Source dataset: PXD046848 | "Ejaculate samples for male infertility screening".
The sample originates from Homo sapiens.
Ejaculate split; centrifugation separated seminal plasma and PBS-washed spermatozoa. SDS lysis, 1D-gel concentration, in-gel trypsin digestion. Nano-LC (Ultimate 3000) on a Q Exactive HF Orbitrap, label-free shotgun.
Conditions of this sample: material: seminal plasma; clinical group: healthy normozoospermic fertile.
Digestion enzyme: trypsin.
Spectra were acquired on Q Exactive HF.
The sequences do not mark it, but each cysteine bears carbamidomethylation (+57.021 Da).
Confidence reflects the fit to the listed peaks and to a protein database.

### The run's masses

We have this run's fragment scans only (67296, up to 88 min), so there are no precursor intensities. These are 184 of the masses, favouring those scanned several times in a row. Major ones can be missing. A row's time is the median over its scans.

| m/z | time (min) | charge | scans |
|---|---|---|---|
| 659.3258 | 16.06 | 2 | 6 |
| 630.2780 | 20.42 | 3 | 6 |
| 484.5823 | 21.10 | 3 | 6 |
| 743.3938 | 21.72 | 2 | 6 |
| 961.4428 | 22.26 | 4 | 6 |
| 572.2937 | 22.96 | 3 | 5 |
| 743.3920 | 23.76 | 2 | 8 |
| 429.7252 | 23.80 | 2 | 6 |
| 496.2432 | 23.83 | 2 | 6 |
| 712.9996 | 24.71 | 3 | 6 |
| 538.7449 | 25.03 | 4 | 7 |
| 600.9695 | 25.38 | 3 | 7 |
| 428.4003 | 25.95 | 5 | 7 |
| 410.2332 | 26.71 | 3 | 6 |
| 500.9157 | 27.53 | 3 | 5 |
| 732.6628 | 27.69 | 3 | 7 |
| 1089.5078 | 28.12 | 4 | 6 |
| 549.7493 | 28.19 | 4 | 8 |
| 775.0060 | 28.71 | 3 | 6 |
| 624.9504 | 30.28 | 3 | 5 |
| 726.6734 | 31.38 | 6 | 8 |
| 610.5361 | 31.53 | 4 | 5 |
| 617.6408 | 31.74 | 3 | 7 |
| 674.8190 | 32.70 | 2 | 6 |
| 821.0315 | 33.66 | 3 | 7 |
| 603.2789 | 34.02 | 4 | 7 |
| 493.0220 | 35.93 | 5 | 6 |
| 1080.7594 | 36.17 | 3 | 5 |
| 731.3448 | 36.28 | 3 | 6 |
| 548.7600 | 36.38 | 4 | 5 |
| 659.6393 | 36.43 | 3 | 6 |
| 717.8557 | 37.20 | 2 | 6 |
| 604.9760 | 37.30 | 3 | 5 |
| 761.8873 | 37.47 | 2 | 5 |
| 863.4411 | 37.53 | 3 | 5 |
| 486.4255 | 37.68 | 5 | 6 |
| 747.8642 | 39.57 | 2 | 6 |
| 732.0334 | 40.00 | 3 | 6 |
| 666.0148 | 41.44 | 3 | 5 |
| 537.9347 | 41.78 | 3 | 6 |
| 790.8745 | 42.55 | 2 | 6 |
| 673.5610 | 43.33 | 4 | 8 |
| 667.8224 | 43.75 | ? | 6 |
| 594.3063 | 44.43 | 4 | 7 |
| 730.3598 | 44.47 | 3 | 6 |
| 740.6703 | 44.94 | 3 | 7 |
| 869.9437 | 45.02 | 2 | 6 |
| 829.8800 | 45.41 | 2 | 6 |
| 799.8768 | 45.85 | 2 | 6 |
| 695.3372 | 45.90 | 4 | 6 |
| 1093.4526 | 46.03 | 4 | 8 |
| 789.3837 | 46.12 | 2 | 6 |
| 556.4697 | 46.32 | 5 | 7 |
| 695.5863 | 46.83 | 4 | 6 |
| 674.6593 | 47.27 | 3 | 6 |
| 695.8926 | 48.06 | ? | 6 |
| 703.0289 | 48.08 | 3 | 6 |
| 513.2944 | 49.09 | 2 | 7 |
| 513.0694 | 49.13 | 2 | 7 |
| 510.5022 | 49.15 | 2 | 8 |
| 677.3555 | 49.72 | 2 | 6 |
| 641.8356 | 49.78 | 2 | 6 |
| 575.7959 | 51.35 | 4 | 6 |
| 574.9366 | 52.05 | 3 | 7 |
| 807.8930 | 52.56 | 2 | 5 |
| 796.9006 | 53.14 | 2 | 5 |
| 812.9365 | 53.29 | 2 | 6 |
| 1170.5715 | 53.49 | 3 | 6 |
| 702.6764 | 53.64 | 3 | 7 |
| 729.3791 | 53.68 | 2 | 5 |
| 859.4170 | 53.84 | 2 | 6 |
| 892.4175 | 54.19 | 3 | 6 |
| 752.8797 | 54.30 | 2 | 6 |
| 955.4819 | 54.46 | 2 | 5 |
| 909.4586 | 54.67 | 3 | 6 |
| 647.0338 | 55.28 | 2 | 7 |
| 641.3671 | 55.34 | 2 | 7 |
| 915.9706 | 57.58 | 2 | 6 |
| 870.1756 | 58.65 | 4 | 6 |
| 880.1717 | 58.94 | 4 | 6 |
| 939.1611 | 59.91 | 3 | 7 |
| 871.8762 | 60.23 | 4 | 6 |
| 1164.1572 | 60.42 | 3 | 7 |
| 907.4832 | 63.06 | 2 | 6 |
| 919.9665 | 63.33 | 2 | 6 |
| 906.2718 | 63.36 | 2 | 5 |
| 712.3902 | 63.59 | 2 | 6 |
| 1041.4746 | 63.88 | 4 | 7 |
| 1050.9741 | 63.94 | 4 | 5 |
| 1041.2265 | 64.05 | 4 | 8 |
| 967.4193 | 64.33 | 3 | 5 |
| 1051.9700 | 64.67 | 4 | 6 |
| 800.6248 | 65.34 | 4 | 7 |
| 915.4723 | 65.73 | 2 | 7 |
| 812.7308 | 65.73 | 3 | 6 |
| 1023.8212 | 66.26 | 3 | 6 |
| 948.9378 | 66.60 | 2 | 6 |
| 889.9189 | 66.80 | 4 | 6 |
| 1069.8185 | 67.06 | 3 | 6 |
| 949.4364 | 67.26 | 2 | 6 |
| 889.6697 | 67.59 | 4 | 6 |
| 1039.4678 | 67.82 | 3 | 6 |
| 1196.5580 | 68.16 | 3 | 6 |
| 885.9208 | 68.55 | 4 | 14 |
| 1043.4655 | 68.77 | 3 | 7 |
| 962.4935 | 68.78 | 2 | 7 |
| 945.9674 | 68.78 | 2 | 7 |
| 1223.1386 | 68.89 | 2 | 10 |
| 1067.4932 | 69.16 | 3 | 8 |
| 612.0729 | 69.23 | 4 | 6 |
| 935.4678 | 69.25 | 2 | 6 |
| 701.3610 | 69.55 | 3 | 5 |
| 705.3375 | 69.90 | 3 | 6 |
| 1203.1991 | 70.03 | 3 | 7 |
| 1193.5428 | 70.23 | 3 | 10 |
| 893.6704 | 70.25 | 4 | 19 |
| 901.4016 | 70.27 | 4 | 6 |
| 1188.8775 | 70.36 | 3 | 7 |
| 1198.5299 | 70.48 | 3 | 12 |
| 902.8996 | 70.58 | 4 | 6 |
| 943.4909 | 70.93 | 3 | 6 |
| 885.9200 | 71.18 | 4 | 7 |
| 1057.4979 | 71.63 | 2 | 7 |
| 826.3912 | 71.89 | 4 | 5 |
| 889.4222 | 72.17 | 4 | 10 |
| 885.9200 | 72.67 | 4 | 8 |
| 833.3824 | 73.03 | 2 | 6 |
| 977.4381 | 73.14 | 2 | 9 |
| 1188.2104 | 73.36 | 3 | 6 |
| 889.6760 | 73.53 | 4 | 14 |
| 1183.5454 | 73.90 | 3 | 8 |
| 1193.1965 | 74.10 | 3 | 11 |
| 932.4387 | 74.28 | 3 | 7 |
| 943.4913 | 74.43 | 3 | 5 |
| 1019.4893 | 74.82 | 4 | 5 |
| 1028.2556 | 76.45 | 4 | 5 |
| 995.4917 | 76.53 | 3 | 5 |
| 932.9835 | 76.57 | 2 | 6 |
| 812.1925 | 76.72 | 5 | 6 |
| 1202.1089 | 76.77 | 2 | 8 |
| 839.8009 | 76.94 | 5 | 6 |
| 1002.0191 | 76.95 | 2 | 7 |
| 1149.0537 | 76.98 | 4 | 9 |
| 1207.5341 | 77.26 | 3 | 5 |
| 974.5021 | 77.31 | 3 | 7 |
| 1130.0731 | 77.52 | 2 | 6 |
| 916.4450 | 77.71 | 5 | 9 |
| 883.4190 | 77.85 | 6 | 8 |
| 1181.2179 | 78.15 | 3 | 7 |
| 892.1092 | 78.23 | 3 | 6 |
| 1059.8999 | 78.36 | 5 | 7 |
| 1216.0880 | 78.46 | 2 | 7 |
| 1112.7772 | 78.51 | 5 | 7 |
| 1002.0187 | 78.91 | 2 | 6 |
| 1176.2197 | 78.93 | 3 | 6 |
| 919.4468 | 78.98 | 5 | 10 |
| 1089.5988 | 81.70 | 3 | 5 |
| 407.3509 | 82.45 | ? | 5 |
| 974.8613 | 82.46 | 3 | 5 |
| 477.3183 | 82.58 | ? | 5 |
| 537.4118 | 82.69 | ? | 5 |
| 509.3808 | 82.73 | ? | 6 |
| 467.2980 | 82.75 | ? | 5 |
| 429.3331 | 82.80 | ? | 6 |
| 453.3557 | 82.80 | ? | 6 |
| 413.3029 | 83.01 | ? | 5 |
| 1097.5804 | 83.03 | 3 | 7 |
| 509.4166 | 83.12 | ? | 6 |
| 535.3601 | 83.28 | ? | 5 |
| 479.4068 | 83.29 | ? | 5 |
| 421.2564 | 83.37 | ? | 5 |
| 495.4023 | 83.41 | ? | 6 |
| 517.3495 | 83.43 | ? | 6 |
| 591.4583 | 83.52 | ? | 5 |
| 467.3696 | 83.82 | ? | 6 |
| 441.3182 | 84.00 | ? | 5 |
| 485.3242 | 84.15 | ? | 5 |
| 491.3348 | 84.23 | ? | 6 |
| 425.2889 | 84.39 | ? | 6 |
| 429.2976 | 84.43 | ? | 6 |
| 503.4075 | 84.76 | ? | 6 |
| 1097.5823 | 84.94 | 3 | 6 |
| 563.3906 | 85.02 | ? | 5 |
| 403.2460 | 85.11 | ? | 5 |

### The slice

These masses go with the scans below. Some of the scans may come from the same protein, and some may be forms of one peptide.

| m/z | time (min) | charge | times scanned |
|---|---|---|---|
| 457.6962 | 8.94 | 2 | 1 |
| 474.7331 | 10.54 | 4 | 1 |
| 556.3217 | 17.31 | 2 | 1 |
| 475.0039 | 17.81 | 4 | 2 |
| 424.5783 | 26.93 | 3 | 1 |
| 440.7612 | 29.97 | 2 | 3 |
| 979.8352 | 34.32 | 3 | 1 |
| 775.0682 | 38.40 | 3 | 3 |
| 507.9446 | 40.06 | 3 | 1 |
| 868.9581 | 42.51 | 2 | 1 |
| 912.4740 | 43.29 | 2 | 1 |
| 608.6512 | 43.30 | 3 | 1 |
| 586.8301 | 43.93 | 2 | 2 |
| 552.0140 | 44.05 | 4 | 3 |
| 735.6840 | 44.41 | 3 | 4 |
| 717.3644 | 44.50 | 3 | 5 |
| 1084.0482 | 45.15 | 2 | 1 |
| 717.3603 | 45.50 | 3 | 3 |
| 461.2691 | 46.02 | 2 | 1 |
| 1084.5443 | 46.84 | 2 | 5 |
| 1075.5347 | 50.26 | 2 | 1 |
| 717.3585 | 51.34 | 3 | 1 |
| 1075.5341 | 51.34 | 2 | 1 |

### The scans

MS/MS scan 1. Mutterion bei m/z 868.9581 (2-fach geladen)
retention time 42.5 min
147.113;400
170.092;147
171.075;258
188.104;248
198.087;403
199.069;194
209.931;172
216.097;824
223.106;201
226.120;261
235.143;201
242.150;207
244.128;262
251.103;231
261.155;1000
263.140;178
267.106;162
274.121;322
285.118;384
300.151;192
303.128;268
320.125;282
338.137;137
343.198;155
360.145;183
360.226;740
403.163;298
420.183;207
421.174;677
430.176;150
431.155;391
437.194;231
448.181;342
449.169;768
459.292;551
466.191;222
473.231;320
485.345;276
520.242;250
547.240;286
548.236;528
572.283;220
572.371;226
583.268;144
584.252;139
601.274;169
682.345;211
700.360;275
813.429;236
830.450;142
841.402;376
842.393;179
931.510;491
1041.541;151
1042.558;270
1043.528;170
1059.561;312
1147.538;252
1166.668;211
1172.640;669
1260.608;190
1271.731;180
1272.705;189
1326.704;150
Fragment assignments: 261.155 y2, 216.097 b2, 449.169 b4-17, 360.226 y3, 1172.640 y10, 459.292 y4, 548.236 b5-17, 931.510 y8, 198.087 b2-18, 147.113 y1, 285.118 b3-18, 448.181 b4-18, 1059.561 y9, 1042.558 y9-17, 303.128 b3, 244.128 y2-17, 1147.538 b10-18, 188.104 a2, 813.429 y7-17, 251.103 int(SY), 572.371 y5, 466.191 b4, 242.150 int(LQ), 235.143 int(YV-28), 223.106 int(SY-28), 199.069 b2-17, 1260.608 b11-18, 1271.731 y11, 263.140 int(YV), 343.198 y3-17, 1041.541 y9-18, 830.450 y7
Best candidate: QSSYVLQTEELVVNK
Estimated confidence: 0.99
Protein: Semenogelin-2 (SEMG2, Q02383)

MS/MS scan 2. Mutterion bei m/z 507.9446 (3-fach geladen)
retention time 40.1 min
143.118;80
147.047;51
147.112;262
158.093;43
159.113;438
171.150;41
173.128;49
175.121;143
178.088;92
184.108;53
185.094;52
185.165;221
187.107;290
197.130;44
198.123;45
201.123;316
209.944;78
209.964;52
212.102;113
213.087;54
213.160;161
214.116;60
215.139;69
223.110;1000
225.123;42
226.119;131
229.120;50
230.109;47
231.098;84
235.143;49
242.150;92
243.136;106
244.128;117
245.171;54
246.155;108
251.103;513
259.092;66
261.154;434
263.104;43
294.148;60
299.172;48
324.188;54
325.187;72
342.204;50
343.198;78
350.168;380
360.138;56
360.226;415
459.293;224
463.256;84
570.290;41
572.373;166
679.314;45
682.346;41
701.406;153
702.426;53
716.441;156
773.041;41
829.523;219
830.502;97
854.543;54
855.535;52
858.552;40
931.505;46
Against scan 1, the neutral mass is about 215.09 Da lighter. The peaks in common include that scan's y1, y2, y3, y4, y5 and y8. Moved by the same mass: that scan's b4 to 251.103 (b2 here).
Fragment assignments: 223.110 a2, 251.103 b2, 261.154 y2, 360.226 y3, 350.168 b3, 147.112 y1, 459.293 y4, 185.165 int(VL-28), 572.373 y5, 213.160 int(VL), 701.406 y6, 244.128 y2-17, 242.150 int(LQ), 231.098 int(TE), 463.256 b4, 343.198 y3-17, 259.092 int(EE), 214.116 int(VN), 360.138 int(TEE), 213.087 int(TE-18), 342.204 y6-18(2+), 931.505 y8
Best candidate: SYVLQTEELVVNK
Estimated confidence: 0.99
Protein: Semenogelin-2 (SEMG2, Q02383)

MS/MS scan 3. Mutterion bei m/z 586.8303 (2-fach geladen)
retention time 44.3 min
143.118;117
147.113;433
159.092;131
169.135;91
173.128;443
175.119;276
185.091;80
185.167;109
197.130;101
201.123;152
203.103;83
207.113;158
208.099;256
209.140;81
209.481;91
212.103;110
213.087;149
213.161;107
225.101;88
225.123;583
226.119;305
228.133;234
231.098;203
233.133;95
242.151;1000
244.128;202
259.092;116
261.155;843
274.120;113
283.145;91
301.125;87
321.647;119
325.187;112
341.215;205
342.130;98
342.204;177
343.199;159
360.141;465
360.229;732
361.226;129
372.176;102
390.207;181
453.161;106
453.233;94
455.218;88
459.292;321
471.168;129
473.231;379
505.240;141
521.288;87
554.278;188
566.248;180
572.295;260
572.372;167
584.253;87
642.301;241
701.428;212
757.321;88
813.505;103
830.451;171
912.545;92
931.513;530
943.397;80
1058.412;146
Relative to scan 2, this peptide measures about 349.17 Da lighter. Recurring here: scan 2's y1, y2, y3, y4, y5 and y8.
Fragment assignments: 242.151 b2, 261.155 y2, 360.229 y3, 225.123 b2-17, 931.513 y8, 360.141 int(TEE), 147.113 y1, 459.292 y4, 701.428 y6, 231.098 int(TE), 244.128 y2-17, 342.204 y6-18(2+), 830.451 y7, 572.372 y5, 343.199 b3, 213.087 int(TE-18), 259.092 int(EE), 325.187 b3-18, 185.167 int(LV-28), 213.161 int(LV), 372.176 int(EEL), 342.130 int(TEE-18), 455.218 b4-17, 521.288 y9-18(2+), 584.253 b5-17, 203.103 int(TE-28)
Best candidate: LQTEELVVNK
Estimated confidence: 0.99
Protein: Semenogelin-2 (SEMG2, Q02383)

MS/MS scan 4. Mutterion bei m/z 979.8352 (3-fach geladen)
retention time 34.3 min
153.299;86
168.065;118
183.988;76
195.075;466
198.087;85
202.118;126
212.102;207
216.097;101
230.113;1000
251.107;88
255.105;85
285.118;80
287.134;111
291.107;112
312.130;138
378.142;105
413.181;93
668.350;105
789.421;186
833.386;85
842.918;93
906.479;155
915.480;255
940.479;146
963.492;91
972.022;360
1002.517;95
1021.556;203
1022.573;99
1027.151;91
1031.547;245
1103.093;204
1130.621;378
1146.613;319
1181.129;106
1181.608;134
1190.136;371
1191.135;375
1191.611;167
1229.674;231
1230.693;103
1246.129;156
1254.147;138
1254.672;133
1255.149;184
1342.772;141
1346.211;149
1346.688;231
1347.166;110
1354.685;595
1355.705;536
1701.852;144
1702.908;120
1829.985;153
Fragment assignments: 230.113 b2, 1354.685 y24(2+), 1130.621 y9, 1190.136 y20(2+), 972.022 y16(2+), 1146.613 y19(2+), 915.480 y15(2+), 1031.547 y8, 1229.674 y10, 212.102 b2-18, 1103.093 y18(2+), 1021.556 y17(2+), 789.421 y6, 906.479 y15-18(2+), 1829.985 y15, 1342.772 y11, 1254.147 y21(2+), 1181.608 y20-17(2+), 202.118 a2, 287.134 b3, 1181.129 y20-18(2+), 216.097 int(SQ), 413.181 b5-18, 198.087 int(SQ-18)
Best candidate: TQGGSQSSYVLQTEELVVNKQQRETK
Estimated confidence: 0.99
Protein: Semenogelin-2 (SEMG2, Q02383)

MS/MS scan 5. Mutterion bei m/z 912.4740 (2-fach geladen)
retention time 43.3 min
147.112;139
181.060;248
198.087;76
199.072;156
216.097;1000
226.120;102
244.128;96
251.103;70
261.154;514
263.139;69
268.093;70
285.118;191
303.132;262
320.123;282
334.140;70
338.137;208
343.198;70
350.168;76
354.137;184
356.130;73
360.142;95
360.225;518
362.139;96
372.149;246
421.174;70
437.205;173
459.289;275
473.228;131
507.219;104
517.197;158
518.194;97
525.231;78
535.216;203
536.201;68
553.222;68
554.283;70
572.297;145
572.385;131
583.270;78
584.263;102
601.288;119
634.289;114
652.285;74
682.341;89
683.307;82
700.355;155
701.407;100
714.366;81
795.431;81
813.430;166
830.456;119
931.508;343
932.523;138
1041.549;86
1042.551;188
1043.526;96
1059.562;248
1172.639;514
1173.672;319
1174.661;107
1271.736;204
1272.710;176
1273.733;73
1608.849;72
Compared with scan 1, the neutral mass is about 87.03 Da heavier. The peaks in common include scan 1's y3, y4, y5, y7, y8, y9, y10 and y11. Moved by the same mass: scan 1's b2 to 303.132 (b3 here), b4 to 553.222 (b5 here).
Fragment assignments: 216.097 b2, 360.225 y3, 1172.639 y10, 261.154 y2, 931.508 y8, 459.289 y4, 303.132 b3, 1059.562 y9, 372.149 b4-18, 1271.736 y11, 535.216 b5-18, 285.118 b3-18, 1042.551 y9-17, 813.430 y7-17, 199.072 b2-17, 147.112 y1, 572.385 y5, 830.456 y7, 634.289 b6-18, 701.407 y6, 244.128 y2-17, 1041.549 y9-18, 525.231 a5, 350.168 int(SYV), 198.087 b2-18, 652.285 b6, 1608.849 y14, 343.198 y3-17, 251.103 int(SY), 263.139 int(YV), 553.222 b5, 536.201 b5-17
Best candidate: SQSSYVLQTEELVVNK
Estimated confidence: 0.99
Protein: Semenogelin-2 (SEMG2, Q02383)

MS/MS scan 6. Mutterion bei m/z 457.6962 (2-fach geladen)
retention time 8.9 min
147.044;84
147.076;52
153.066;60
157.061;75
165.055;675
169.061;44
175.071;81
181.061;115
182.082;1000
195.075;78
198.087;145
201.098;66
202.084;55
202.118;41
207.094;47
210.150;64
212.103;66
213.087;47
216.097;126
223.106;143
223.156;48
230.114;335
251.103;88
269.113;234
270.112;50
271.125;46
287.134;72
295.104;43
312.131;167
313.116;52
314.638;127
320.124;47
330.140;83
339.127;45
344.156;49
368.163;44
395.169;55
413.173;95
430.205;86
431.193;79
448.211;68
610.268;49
Fragment assignments: 182.082 y1, 230.114 b2, 269.113 y2, 198.087 int(SQ-18), 216.097 int(SQ), 413.173 b5-18, 251.103 y2-18, 330.140 int(QGGS), 175.071 int(SS), 431.193 b5, 157.061 int(SS-18), 287.134 b3, 212.103 b2-18, 147.076 int(SS-28), 270.112 b3-17, 344.156 b4, 213.087 b2-17, 202.118 a2
Best candidate: TQGGSQSSY
Estimated confidence: 0.99
Protein: Semenogelin-2 (SEMG2, Q02383)

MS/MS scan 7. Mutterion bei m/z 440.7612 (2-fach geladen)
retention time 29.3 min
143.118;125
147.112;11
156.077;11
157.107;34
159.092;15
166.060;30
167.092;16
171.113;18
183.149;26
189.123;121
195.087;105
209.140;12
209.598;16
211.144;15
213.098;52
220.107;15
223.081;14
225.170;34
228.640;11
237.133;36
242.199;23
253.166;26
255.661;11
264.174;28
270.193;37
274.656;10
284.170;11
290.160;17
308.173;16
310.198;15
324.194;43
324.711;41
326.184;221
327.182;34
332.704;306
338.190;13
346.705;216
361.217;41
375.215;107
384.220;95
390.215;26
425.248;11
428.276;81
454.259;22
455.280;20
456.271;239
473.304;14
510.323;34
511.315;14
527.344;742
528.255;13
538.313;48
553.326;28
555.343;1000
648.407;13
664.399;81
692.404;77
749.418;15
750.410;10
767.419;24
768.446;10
Fragment assignments: 555.343 b4, 527.344 a4, 456.271 b3, 326.184 y3, 346.705 b5(2+), 189.123 y2, 375.215 b6(2+), 195.087 int(HG), 428.276 a3, 692.404 b5, 538.313 b4-17, 270.193 b2, 237.133 int(VH), 253.166 b2-17, 242.199 a2, 171.113 y2-18, 308.173 y3-18, 167.092 int(HG-28), 159.092 imm(W), 749.418 b6, 338.190 b5-17(2+), 209.140 int(VH-28), 425.248 y4
Best candidate: RLWVHGL
Estimated confidence: 0.95
Protein: Semenogelin-2 (SEMG2, Q02383) (or a close relative)

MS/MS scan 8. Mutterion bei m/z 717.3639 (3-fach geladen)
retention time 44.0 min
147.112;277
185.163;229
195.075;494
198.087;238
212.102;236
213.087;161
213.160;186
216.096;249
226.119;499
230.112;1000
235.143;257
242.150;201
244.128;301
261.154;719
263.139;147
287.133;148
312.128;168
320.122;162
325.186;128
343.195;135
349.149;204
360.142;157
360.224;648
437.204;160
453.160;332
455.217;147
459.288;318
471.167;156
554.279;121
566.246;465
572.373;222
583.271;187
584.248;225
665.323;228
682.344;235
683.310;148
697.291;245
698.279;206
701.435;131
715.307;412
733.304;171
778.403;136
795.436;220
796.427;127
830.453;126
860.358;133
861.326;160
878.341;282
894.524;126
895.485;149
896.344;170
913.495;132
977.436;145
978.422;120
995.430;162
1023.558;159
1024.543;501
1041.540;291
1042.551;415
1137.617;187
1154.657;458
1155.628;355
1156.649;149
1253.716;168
Relative to scan 5, the neutral mass is about 326.14 Da heavier. The peaks in common include that scan's y1, y2, y3, y4, y5 and y7.
Fragment assignments: 230.112 b2, 261.154 y2, 360.224 y3, 1024.543 y9-18, 1042.551 y9, 715.307 b8-18, 1155.628 y10, 459.288 y4, 244.128 y2-17, 878.341 b9-18, 147.112 y1, 235.143 int(YV-28), 216.096 int(SQ), 198.087 int(SQ-18), 212.102 b2-18, 185.163 int(VL-28), 572.373 y5, 1137.617 y10-18, 213.160 int(VL), 733.304 b8, 995.430 b10, 213.087 b2-17, 437.204 int(SSYV), 471.167 int(Q[Ammonia-loss]TEE), 287.133 b3, 263.139 int(YV), 977.436 b10-18, 343.195 y3-17, 913.495 y8-18, 796.427 y14(2+), 830.453 y7, 978.422 b10-17
Best candidate: TQGGSQSSYVLQ[Ammonia-loss]TEELVVNK
Estimated confidence: 0.75
Protein: Semenogelin-2 (SEMG2, Q02383), if the peptide is right

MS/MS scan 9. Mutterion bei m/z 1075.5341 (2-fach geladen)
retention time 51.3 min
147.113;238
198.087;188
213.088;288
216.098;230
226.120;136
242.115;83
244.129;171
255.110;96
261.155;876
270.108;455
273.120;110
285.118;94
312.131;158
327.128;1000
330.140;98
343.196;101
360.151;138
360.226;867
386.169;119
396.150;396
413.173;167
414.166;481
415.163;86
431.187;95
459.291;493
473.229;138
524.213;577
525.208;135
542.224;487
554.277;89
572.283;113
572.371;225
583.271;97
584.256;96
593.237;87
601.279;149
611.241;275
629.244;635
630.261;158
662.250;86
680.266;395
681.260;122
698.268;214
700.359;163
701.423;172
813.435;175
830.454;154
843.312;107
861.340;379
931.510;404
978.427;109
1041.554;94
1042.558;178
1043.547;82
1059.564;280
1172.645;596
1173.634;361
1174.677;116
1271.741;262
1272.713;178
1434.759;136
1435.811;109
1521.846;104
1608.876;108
Against scan 5, this peptide measures about 326.12 Da heavier. The peaks in common include that scan's y4, y6, y7, y8, y9, y10, y11 and y14. Shifted by that mass: scan 5's b2 to 542.224 (b6 here), b3 to 629.244 (b7 here), b6 to 978.427 (b10 here).
Fragment assignments: 327.128 b4, 261.155 y2, 360.226 y3, 629.244 b7, 1172.645 y10, 524.213 b6-18, 459.291 y4, 542.224 b6, 414.166 b5, 270.108 b3, 931.510 y8, 396.150 b5-18, 861.340 b9-18, 213.088 b2, 1059.564 y9, 611.241 b7-18, 1271.741 y11, 147.113 y1, 216.098 int(SQ), 572.371 y5, 698.268 b8-18, 198.087 int(SQ-18), 1042.558 y9-17, 813.435 y7-17, 701.423 y6, 244.129 y2-17, 830.454 y7, 360.151 int(GSQS), 1434.759 y12, 386.169 a5, 273.120 int(GSQ), 978.427 b10, 1608.876 y14, 1521.846 y13, 343.196 y3-17, 330.140 int(GGSQ), 255.110 int(GSQ-18), 1041.554 y9-18, 242.115 a3
Best candidate: TQ[Ammonia-loss]GGSQSSYVLQTEELVVNK
Estimated confidence: 0.70
Protein: Semenogelin-2 (SEMG2, Q02383), if the peptide is right

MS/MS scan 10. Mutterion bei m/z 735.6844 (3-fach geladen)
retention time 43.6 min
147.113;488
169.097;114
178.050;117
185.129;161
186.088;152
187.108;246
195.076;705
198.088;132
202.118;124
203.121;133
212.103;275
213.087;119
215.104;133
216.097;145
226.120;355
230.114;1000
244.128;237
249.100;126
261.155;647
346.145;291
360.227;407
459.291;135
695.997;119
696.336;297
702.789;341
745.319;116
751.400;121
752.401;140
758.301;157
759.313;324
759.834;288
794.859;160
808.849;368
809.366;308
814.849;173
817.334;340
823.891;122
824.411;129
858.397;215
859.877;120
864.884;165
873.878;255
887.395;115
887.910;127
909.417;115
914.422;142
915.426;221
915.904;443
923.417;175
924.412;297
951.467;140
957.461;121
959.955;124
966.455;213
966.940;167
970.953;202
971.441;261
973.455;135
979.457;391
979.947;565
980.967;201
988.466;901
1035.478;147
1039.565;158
Fragment assignments: 230.114 b2, 988.466 y18(2+), 261.155 y2, 979.947 y18-17(2+), 147.113 y1, 360.227 y3, 979.457 y18-18(2+), 212.103 b2-18, 244.128 y2-17, 951.467 y8-18, 459.291 y4, 959.955 y17(2+), 202.118 a2, 823.891 y14(2+), 213.087 b2-17
Best candidate: TQGGSQSSYVLQTEELVVNK plus a potassium ion in place of a proton (+37.956 Da), site not determined
Estimated confidence: 0.40
Protein: Semenogelin-2 (SEMG2, Q02383), if the peptide is right

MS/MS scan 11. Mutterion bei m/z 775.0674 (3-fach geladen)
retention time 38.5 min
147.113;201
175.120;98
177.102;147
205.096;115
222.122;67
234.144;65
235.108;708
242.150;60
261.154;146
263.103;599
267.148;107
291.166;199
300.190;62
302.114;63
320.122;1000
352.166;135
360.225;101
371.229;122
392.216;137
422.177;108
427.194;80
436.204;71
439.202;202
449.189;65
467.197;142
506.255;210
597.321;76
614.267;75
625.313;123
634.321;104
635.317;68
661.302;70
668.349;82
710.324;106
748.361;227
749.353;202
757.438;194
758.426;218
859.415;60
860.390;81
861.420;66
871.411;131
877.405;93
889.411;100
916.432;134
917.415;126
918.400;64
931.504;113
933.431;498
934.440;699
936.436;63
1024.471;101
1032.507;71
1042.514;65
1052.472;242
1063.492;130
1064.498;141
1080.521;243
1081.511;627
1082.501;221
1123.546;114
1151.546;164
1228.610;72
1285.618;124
Compared with scan 5, the neutral mass is about 499.25 Da heavier. Recurring here: scan 5's y1, y2, y3 and y8. Moved by the same mass: scan 5's b5 to 1052.472 (b10 here), b6 to 1151.546 (b11 here).
Fragment assignments: 1080.521 b20-17(2+), 1052.472 b10, 147.113 y1, 1151.546 b11, 261.154 y2, 871.411 b9-18, 1123.546 a11, 931.504 y8, 360.225 y3, 889.411 b9, 436.204 b9-18(2+), 222.122 b4(2+), 861.420 a9
Best candidate: RTQGGSQSSYVLQTEELVVNK
Estimated confidence: 0.90
Protein: Semenogelin-2 (SEMG2, Q02383)

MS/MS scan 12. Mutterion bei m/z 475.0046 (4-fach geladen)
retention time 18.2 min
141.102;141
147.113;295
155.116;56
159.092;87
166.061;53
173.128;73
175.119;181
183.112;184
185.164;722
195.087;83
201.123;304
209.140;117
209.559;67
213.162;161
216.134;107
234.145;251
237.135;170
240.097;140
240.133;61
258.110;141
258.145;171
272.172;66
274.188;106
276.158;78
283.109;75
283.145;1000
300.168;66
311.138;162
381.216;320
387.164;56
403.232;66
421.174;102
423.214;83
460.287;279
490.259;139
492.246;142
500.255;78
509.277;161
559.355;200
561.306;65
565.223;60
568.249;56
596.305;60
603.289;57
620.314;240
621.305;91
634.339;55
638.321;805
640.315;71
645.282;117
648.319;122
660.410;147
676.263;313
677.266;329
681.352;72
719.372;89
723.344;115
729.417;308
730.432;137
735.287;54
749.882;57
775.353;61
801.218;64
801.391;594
Fragment assignments: 147.113 y1, 258.145 y2-17, 490.259 y5, 648.319 y7, 719.372 y8, 159.092 imm(W), 500.255 y15(3+), 681.352 y14(2+), 272.172 a2, 300.168 b2, 403.232 y4, 561.306 y6, 596.305 y12(2+), 749.882 y15(2+)
Best candidate: LWVHGLSKEQASASGAQK
Estimated confidence: 0.90
Protein: Semenogelin-2 (SEMG2, Q02383)

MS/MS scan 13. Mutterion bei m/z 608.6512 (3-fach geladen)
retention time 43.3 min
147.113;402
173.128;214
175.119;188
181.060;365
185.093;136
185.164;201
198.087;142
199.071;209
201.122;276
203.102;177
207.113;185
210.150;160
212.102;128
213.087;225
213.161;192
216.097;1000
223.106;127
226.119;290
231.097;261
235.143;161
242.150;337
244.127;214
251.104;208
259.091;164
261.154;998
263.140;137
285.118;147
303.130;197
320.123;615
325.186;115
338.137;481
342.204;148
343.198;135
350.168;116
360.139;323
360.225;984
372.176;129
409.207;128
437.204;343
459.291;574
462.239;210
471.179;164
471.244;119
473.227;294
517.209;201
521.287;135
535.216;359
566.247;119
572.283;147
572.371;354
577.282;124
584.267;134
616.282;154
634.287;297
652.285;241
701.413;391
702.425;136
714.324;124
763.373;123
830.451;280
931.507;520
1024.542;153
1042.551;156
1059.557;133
Same neutral mass as scan 5, in a different charge state and at about the same time. Shared peaks include scan 5's y1, y2, y3, y4, y6, y7, y8 and y9.
Fragment assignments: 216.097 b2, 261.154 y2, 360.225 y3, 459.291 y4, 931.507 y8, 147.113 y1, 701.413 y6, 535.216 b5-18, 572.371 y5, 437.204 int(SSYV), 242.150 int(LQ), 360.139 int(TEE), 634.287 b6-18, 830.451 y7, 231.097 int(TE), 652.285 b6, 213.087 int(TE-18), 244.127 y2-17, 199.071 b2-17, 185.164 int(VL-28), 303.130 b3, 213.161 int(VL), 203.102 int(TE-28), 259.091 int(EE), 1042.551 y9-17, 342.204 y6-18(2+), 285.118 b3-18, 198.087 b2-18, 343.198 y3-17, 521.287 y9-18(2+), 1059.557 y9, 372.176 int(EEL), 471.244 int(EELV), 350.168 int(SYV)
Best candidate: SQSSYVLQTEELVVNK
Estimated confidence: 0.99
Protein: Semenogelin-2 (SEMG2, Q02383)

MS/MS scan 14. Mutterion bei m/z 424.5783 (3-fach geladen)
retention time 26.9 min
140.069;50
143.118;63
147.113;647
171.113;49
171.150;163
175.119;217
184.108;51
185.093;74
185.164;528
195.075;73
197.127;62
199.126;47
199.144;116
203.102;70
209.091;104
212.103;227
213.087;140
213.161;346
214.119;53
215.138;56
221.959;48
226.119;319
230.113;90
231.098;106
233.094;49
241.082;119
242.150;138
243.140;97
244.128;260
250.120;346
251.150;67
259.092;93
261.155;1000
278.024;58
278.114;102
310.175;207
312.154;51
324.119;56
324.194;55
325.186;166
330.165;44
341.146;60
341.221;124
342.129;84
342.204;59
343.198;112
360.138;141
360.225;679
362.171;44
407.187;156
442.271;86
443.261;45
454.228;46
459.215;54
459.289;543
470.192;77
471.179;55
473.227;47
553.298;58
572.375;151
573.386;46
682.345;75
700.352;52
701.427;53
Compared with scan 3, the neutral mass is about 99.07 Da heavier. The peaks in common include that scan's y1, y2, y3, y4, y5 and y6. Shifted by that mass: scan 3's b2 to 341.221 (b3 here), b3 to 442.271 (b4 here).
Fragment assignments: 261.155 y2, 360.225 y3, 147.113 y1, 459.289 y4, 185.164 a2, 213.161 b2, 244.128 y2-17, 212.103 int(QT-18), 171.150 int(VV-28), 572.375 y5, 213.087 int(TE-18), 242.150 int(LQ), 341.221 b3, 241.082 int(EE-18), 199.144 int(VV), 343.198 y3-17, 231.098 int(TE), 259.092 int(EE), 230.113 int(QT), 442.271 b4, 682.345 b6-18, 203.102 int(TE-28), 342.204 y6-18(2+), 553.298 b5-18, 324.194 b3-17, 214.119 int(VN), 701.427 y6, 700.352 b6, 473.227 int(TEEL)
Best candidate: VLQTEELVVNK
Estimated confidence: 0.99
Protein: Semenogelin-2 (SEMG2, Q02383)

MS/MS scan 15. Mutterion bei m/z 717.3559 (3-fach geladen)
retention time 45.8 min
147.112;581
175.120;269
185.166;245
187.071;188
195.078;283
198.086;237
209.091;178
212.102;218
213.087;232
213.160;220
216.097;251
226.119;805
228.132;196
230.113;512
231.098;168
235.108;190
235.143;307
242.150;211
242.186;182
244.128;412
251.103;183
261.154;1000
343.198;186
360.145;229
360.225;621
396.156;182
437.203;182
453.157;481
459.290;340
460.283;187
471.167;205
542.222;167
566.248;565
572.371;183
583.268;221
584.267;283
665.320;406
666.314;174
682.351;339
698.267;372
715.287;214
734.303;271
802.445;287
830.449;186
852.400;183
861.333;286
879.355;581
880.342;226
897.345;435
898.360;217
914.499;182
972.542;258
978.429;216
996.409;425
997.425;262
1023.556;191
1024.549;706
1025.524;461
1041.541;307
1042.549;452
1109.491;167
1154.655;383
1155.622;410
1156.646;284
Fragment assignments: 261.154 y2, 360.225 y3, 147.112 y1, 879.355 b9, 230.113 b2, 1042.549 y9-17, 244.128 y2-17, 1155.622 y10-17, 1154.655 y10-18, 698.267 b8-18, 459.290 y4, 1041.541 y9-18, 861.333 b9-18, 213.087 b2-17, 212.102 b2-18, 978.429 b10, 830.449 y7, 343.198 y3-17, 572.371 y5, 914.499 y8-17, 437.203 int(SSYV), 542.222 b6
Best candidate: TQGGSQ[Ammonia-loss]SSYVLQTEELVVNK
Estimated confidence: 0.50
Close rivals: TQGGSQSSYVLQ[Ammonia-loss]TEELVVNK - 0.15
Localization is not certain.
Protein: Semenogelin-2 (SEMG2, Q02383), if the peptide is right

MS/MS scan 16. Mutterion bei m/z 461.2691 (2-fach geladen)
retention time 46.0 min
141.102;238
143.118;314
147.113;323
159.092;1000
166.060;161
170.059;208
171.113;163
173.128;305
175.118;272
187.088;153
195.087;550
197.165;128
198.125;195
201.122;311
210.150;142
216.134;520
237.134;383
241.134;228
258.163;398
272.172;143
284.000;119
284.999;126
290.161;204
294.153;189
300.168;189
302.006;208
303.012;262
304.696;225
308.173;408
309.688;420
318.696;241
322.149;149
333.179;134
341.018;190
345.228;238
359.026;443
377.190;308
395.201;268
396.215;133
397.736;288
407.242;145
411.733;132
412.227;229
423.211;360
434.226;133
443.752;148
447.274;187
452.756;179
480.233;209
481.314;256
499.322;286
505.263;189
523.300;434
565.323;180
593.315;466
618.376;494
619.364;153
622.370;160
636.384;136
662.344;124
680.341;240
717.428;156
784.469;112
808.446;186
Fragment assignments: 159.092 imm(W), 216.134 y2, 593.315 b5, 523.300 y5, 308.173 int(HGL), 423.211 int(WVH), 147.113 y1, 480.233 int(WVHG), 198.125 y2-18, 300.168 b2, 808.446 y7, 565.323 a5, 452.756 precursor-17(2+), 622.370 y6, 407.242 int(VHGL), 272.172 a2, 396.215 y7-17(2+)
Best candidate: LWVHGLS[Dehydrated]K
Estimated confidence: 0.80
Protein: Semenogelin-2 (SEMG2, Q02383) (or a close relative), if the peptide is right

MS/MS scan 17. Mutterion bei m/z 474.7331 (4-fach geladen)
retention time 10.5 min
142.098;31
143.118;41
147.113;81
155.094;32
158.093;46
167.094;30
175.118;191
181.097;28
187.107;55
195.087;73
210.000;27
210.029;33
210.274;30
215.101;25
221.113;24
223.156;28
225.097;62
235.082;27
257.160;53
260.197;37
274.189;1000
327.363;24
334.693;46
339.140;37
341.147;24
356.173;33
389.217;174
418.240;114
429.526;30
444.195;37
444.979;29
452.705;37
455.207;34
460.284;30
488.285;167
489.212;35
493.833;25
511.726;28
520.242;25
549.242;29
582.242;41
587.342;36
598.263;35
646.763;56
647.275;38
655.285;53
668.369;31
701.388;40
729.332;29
Fragment assignments: 274.189 y2, 175.118 y1, 389.217 y3, 488.285 y4, 195.087 int(GH), 225.097 b4-18(2+), 646.763 b11-17(2+), 187.107 int(VD-28), 257.160 y2-17, 655.285 b11(2+), 158.093 y1-17, 701.388 y6, 339.140 b3, 452.705 b8(2+), 444.195 b8-17(2+), 587.342 y5, 598.263 b10(2+), 215.101 int(VD)
Best candidate: NSHQN[Deamidated]KGHYQNVVDVR
Estimated confidence: 0.55
Close rivals: N[Deamidated]SHQNKGHYQNVVDVR - 0.20; NSHQ[Deamidated]NKGHYQNVVDVR - 0.15
Localization is not certain.
Protein: Semenogelin-2 (SEMG2, Q02383)

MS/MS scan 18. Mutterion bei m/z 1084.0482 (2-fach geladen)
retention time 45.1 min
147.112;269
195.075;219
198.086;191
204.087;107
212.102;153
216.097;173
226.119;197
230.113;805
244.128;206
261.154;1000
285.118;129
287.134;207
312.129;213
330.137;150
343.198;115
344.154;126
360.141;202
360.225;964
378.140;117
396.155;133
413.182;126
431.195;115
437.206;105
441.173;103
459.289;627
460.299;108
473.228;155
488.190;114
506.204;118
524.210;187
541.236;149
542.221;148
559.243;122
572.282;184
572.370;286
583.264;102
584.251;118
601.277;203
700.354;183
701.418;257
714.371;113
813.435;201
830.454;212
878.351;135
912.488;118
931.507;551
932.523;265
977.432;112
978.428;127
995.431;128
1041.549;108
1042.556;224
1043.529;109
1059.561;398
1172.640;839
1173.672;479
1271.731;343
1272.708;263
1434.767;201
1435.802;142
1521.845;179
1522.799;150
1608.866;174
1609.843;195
Against scan 11, the neutral mass is about 156.10 Da lighter. Shared peaks include scan 11's y1, y2, y3 and y8. Shifted by that mass: that scan's b11 to 995.431 (b10 here).
Fragment assignments: 261.154 y2, 360.225 y3, 1172.640 y10, 230.113 b2, 459.289 y4, 931.507 y8, 1059.561 y9, 1271.731 y11, 572.370 y5, 147.112 y1, 701.418 y6, 1042.556 y9-17, 830.454 y7, 287.134 b3, 244.128 y2-17, 360.141 int(TEE), 813.435 y7-17, 1434.767 y12, 198.086 int(SQ-18), 1521.845 y13, 1608.866 y14, 216.097 int(SQ), 212.102 b2-18, 330.137 int(QGGS), 541.236 b6-18, 542.221 b6-17, 878.351 b9-18, 995.431 b10, 978.428 b10-17, 344.154 b4, 413.182 b5-18, 559.243 b6, 912.488 y16(2+), 343.198 y3-17, 431.195 b5, 977.432 b10-18, 1041.549 y9-18
Best candidate: TQGGSQSSYVLQTEELVVNK
Estimated confidence: 0.99
Protein: Semenogelin-2 (SEMG2, Q02383)

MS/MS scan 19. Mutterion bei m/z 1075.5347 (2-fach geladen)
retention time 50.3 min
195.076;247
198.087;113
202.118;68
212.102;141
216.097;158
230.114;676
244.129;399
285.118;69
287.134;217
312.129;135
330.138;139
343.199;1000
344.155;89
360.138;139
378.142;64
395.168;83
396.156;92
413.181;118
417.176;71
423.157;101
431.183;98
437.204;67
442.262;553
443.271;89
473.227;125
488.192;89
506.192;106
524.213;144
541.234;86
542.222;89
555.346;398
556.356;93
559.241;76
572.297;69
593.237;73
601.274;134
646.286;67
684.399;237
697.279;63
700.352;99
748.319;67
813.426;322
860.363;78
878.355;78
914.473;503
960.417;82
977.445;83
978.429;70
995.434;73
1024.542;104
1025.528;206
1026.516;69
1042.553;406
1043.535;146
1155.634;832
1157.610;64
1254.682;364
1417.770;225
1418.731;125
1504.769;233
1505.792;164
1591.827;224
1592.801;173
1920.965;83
Against scan 18, the neutral mass is about 17.03 Da lighter. Recurring here: scan 18's b2, b3, b4, b5, b6 and b10. Moved by the same mass: that scan's y2 to 244.129, y3 to 343.199, y4 to 442.262, y5 to 555.346, y6 to 684.399.
Fragment assignments: 343.199 y3, 1155.634 y10, 230.114 b2, 442.262 y4, 914.473 y8, 1042.553 y9, 244.129 y2, 555.346 y5, 1254.682 y11, 813.426 y7, 684.399 y6, 1504.769 y13, 1417.770 y12, 1591.827 y14, 287.134 b3, 1025.528 y9-17, 216.097 int(SQ), 212.102 b2-18, 330.138 int(QGGS), 360.138 int(TEE), 413.181 b5-18, 198.087 int(SQ-18), 1024.542 y9-18, 431.183 b5, 344.155 b4, 542.222 b6-17, 541.234 b6-18, 977.445 b10-18, 1920.965 y18, 878.355 b9-18, 559.241 b6, 995.434 b10, 978.429 b10-17, 202.118 a2, 646.286 b7, 437.204 int(SSYV)
Best candidate: TQGGSQSSYVLQTEELVVN[Ammonia-loss]K
Estimated confidence: 0.75
Protein: Semenogelin-2 (SEMG2, Q02383), if the peptide is right

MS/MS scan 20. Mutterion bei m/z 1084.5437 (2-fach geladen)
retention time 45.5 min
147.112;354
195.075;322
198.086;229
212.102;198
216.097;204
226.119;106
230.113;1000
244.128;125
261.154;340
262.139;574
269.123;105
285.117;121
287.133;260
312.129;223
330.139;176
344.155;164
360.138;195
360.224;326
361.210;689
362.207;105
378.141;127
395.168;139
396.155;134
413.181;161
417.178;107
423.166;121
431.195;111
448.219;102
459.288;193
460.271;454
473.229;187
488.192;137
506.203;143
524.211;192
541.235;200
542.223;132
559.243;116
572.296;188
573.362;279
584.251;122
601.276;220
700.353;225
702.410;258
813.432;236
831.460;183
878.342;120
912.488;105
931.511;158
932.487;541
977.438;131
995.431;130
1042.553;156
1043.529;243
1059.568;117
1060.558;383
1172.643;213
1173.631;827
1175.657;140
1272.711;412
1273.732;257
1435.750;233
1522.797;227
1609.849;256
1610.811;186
Relative to scan 18, this peptide measures about 0.99 Da heavier. The peaks in common include that scan's b2, b3, b4, b5, b6, b10 and y1. Shifted by that mass: that scan's y2 to 262.139, y3 to 361.210, y4 to 460.271, y5 to 573.362, y6 to 702.410.
Fragment assignments: 230.113 b2, 1173.631 y10, 361.210 y3, 262.139 y2, 932.487 y8, 460.271 y4, 1272.711 y11, 1060.558 y9, 147.112 y1, 573.362 y5, 287.133 b3, 702.410 y6, 1609.849 y14, 1043.529 y9-17, 813.432 y7-18, 1435.750 y12, 198.086 int(SQ-18), 1522.797 y13, 216.097 int(SQ), 541.235 b6-18, 212.102 b2-18, 360.138 int(TEE), 831.460 y7, 330.139 int(QGGS), 344.155 b4, 413.181 b5-18, 1042.553 y9-18, 542.223 b6-17, 977.438 b10-18, 995.431 b10, 244.128 y2-18, 559.243 b6, 431.195 b5, 269.123 b3-18
Best candidate: TQGGSQSSYVLQTEELVVN[Deamidated]K
Estimated confidence: 0.98
Protein: Semenogelin-2 (SEMG2, Q02383)

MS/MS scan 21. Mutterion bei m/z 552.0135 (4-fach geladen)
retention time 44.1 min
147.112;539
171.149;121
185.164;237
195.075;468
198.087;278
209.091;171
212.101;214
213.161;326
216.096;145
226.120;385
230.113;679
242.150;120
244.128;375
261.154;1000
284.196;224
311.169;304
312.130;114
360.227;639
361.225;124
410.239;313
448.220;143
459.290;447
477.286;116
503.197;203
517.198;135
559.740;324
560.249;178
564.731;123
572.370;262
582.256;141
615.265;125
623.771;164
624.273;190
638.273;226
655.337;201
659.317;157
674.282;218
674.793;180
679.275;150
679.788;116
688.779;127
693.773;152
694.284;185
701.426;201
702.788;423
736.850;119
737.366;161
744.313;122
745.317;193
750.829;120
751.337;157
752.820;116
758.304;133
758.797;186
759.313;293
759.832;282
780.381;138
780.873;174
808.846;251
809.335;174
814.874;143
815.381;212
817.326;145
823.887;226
Against scan 18, the neutral mass is about 37.94 Da heavier. The peaks in common include scan 18's b2, y1, y2, y3, y4, y5 and y6.
Fragment assignments: 261.154 y2, 230.113 b2, 360.227 y3, 147.112 y1, 459.290 y4, 244.128 y2-17, 572.370 y5, 823.887 y14(2+), 212.101 b2-18, 815.381 y14-17(2+), 655.337 y11(2+), 701.426 y6, 780.381 y13(2+)
Best candidate: TQGGSQSSYVLQTEELVVNK + a calcium ion in place of two protons (+37.947 Da) (site open)
Estimated confidence: 0.90
Protein: Semenogelin-2 (SEMG2, Q02383)

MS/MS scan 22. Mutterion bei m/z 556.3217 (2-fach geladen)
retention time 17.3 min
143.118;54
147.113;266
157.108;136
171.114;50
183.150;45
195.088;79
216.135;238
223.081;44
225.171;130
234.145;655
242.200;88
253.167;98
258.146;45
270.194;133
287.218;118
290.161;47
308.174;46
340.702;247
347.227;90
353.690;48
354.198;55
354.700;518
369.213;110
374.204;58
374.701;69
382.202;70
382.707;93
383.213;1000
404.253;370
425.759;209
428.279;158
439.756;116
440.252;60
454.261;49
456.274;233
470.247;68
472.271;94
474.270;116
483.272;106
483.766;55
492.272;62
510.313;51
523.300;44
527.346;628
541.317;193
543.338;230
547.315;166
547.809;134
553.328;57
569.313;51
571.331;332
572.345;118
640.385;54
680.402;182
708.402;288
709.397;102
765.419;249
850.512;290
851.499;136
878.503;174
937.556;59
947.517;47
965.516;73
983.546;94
Fragment assignments: 383.213 b6(2+), 234.145 y2, 354.700 b5(2+), 404.253 y4, 571.331 b4, 850.512 a7, 708.402 b5, 147.113 y1, 765.419 b6, 216.135 y2-18, 541.317 y5, 680.402 a5, 878.503 b7, 547.315 precursor-18(2+), 547.809 precursor-17(2+), 270.194 b2, 474.270 b8-18(2+), 439.756 b7(2+), 483.272 b8(2+), 253.167 b2-17, 472.271 b3, 347.227 y3, 242.200 a2, 195.088 int(HG), 374.701 b6-17(2+), 374.204 b6-18(2+), 553.328 b4-18, 640.385 y6, 143.118 int(GL-28), 171.114 int(GL), 454.261 b3-18, 947.517 b8-18, 308.174 int(HGL), 258.146 int(GLS), 523.300 y5-18
Best candidate: RLW[Oxidation]VHGLSK
Estimated confidence: 0.90
Protein: Semenogelin-2 (SEMG2, Q02383) (or a close relative)

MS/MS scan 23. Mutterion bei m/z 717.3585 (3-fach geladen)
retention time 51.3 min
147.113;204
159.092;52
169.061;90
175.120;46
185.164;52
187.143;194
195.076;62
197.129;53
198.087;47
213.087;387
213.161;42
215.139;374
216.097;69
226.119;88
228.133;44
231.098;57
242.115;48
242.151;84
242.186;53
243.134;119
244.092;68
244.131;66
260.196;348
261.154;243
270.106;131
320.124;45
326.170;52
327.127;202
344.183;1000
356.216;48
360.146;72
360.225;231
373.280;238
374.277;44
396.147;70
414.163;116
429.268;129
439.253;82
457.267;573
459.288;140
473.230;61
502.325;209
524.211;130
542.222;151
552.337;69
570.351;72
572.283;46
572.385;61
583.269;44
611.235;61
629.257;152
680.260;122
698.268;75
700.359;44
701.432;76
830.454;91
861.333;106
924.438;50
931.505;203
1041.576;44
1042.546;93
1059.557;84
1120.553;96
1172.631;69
Relative to scan 18, this peptide measures about 17.03 Da lighter. Shared peaks include scan 18's y2, y3, y4, y6, y7, y8, y9 and y10. Moved by the same mass: scan 18's b2 to 213.087, b3 to 270.106, b4 to 327.127, b5 to 414.163, b6 to 542.222.
Fragment assignments: 213.087 b2, 261.154 y2, 360.225 y3, 147.113 y1, 931.505 y8, 327.127 b4, 629.257 b7, 542.222 b6, 459.288 y4, 270.106 b3, 524.211 b6-18, 414.163 b5, 861.333 b9-18, 1042.546 y9-17, 830.454 y7, 1059.557 y9, 701.432 y6, 698.268 b8-18, 396.147 b5-18, 1172.631 y10, 244.131 y2-17, 195.076 b2-18, 572.385 y5, 611.235 b7-18, 242.115 a3, 1041.576 y9-18
Best candidate: TQ[Ammonia-loss]GGSQSSYVLQTEELVVNK
Estimated confidence: 0.75
Protein: Semenogelin-2 (SEMG2, Q02383), if the peptide is right

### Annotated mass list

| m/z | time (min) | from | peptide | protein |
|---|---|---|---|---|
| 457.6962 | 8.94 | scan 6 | TQGGSQSSY | SEMG2 |
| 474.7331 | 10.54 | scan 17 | NSHQN[Deamidated]KGHYQNVVDVR (site uncertain) | SEMG2 |
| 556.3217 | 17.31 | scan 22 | RLW[Oxidation]VHGLSK | SEMG2 (or a close relative) |
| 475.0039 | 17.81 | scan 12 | LWVHGLSKEQASASGAQK | SEMG2 |
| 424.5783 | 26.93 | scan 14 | VLQTEELVVNK | SEMG2 |
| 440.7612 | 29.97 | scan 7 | RLWVHGL | SEMG2 (or a close relative) |
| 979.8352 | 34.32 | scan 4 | TQGGSQSSYVLQTEELVVNKQQRETK | SEMG2 |
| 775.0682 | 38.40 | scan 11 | RTQGGSQSSYVLQTEELVVNK | SEMG2 |
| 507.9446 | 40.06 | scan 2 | SYVLQTEELVVNK | SEMG2 |
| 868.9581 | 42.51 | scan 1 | QSSYVLQTEELVVNK | SEMG2 |
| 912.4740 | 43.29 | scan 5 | SQSSYVLQTEELVVNK | SEMG2 |
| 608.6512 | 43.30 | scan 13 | SQSSYVLQTEELVVNK | SEMG2 |
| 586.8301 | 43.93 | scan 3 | LQTEELVVNK | SEMG2 |
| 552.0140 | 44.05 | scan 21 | TQGGSQSSYVLQTEELVVNK with a calcium ion in place of two protons (+37.947 Da); the site is not settled | SEMG2 |
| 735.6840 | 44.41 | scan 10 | TQGGSQSSYVLQTEELVVNK plus a potassium ion in place of a proton (+37.956 Da), site not determined (only a guess) | SEMG2, if the peptide is right |
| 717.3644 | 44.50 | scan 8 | TQGGSQSSYVLQ[Ammonia-loss]TEELVVNK (uncertain) | SEMG2, if the peptide is right |
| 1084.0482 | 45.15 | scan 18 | TQGGSQSSYVLQTEELVVNK | SEMG2 |
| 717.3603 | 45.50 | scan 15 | TQGGSQ[Ammonia-loss]SSYVLQTEELVVNK (only a guess) | SEMG2, if the peptide is right |
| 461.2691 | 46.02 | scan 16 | LWVHGLS[Dehydrated]K (uncertain) | SEMG2 (or a close relative), if the peptide is right |
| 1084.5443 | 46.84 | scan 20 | TQGGSQSSYVLQTEELVVN[Deamidated]K | SEMG2 |
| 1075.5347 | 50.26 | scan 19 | TQGGSQSSYVLQTEELVVN[Ammonia-loss]K (uncertain) | SEMG2, if the peptide is right |
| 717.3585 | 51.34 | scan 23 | TQ[Ammonia-loss]GGSQSSYVLQTEELVVNK (uncertain) | SEMG2, if the peptide is right |
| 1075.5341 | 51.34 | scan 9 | TQ[Ammonia-loss]GGSQSSYVLQTEELVVNK (uncertain) | SEMG2, if the peptide is right |

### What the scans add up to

- Scans 1, 2, 3, 4, 5, 6, 7, 11, 12, 13, 14, 17, 18, 20, 21 and 22: 13 peptides of Semenogelin-2 (SEMG2, Q02383). These scans cover residues 165-183 and 185-227 of its 582 residues. 2 of the peptides could also come from a close relative. Scans 8, 9, 10, 15, 16, 19 and 23 may belong here too.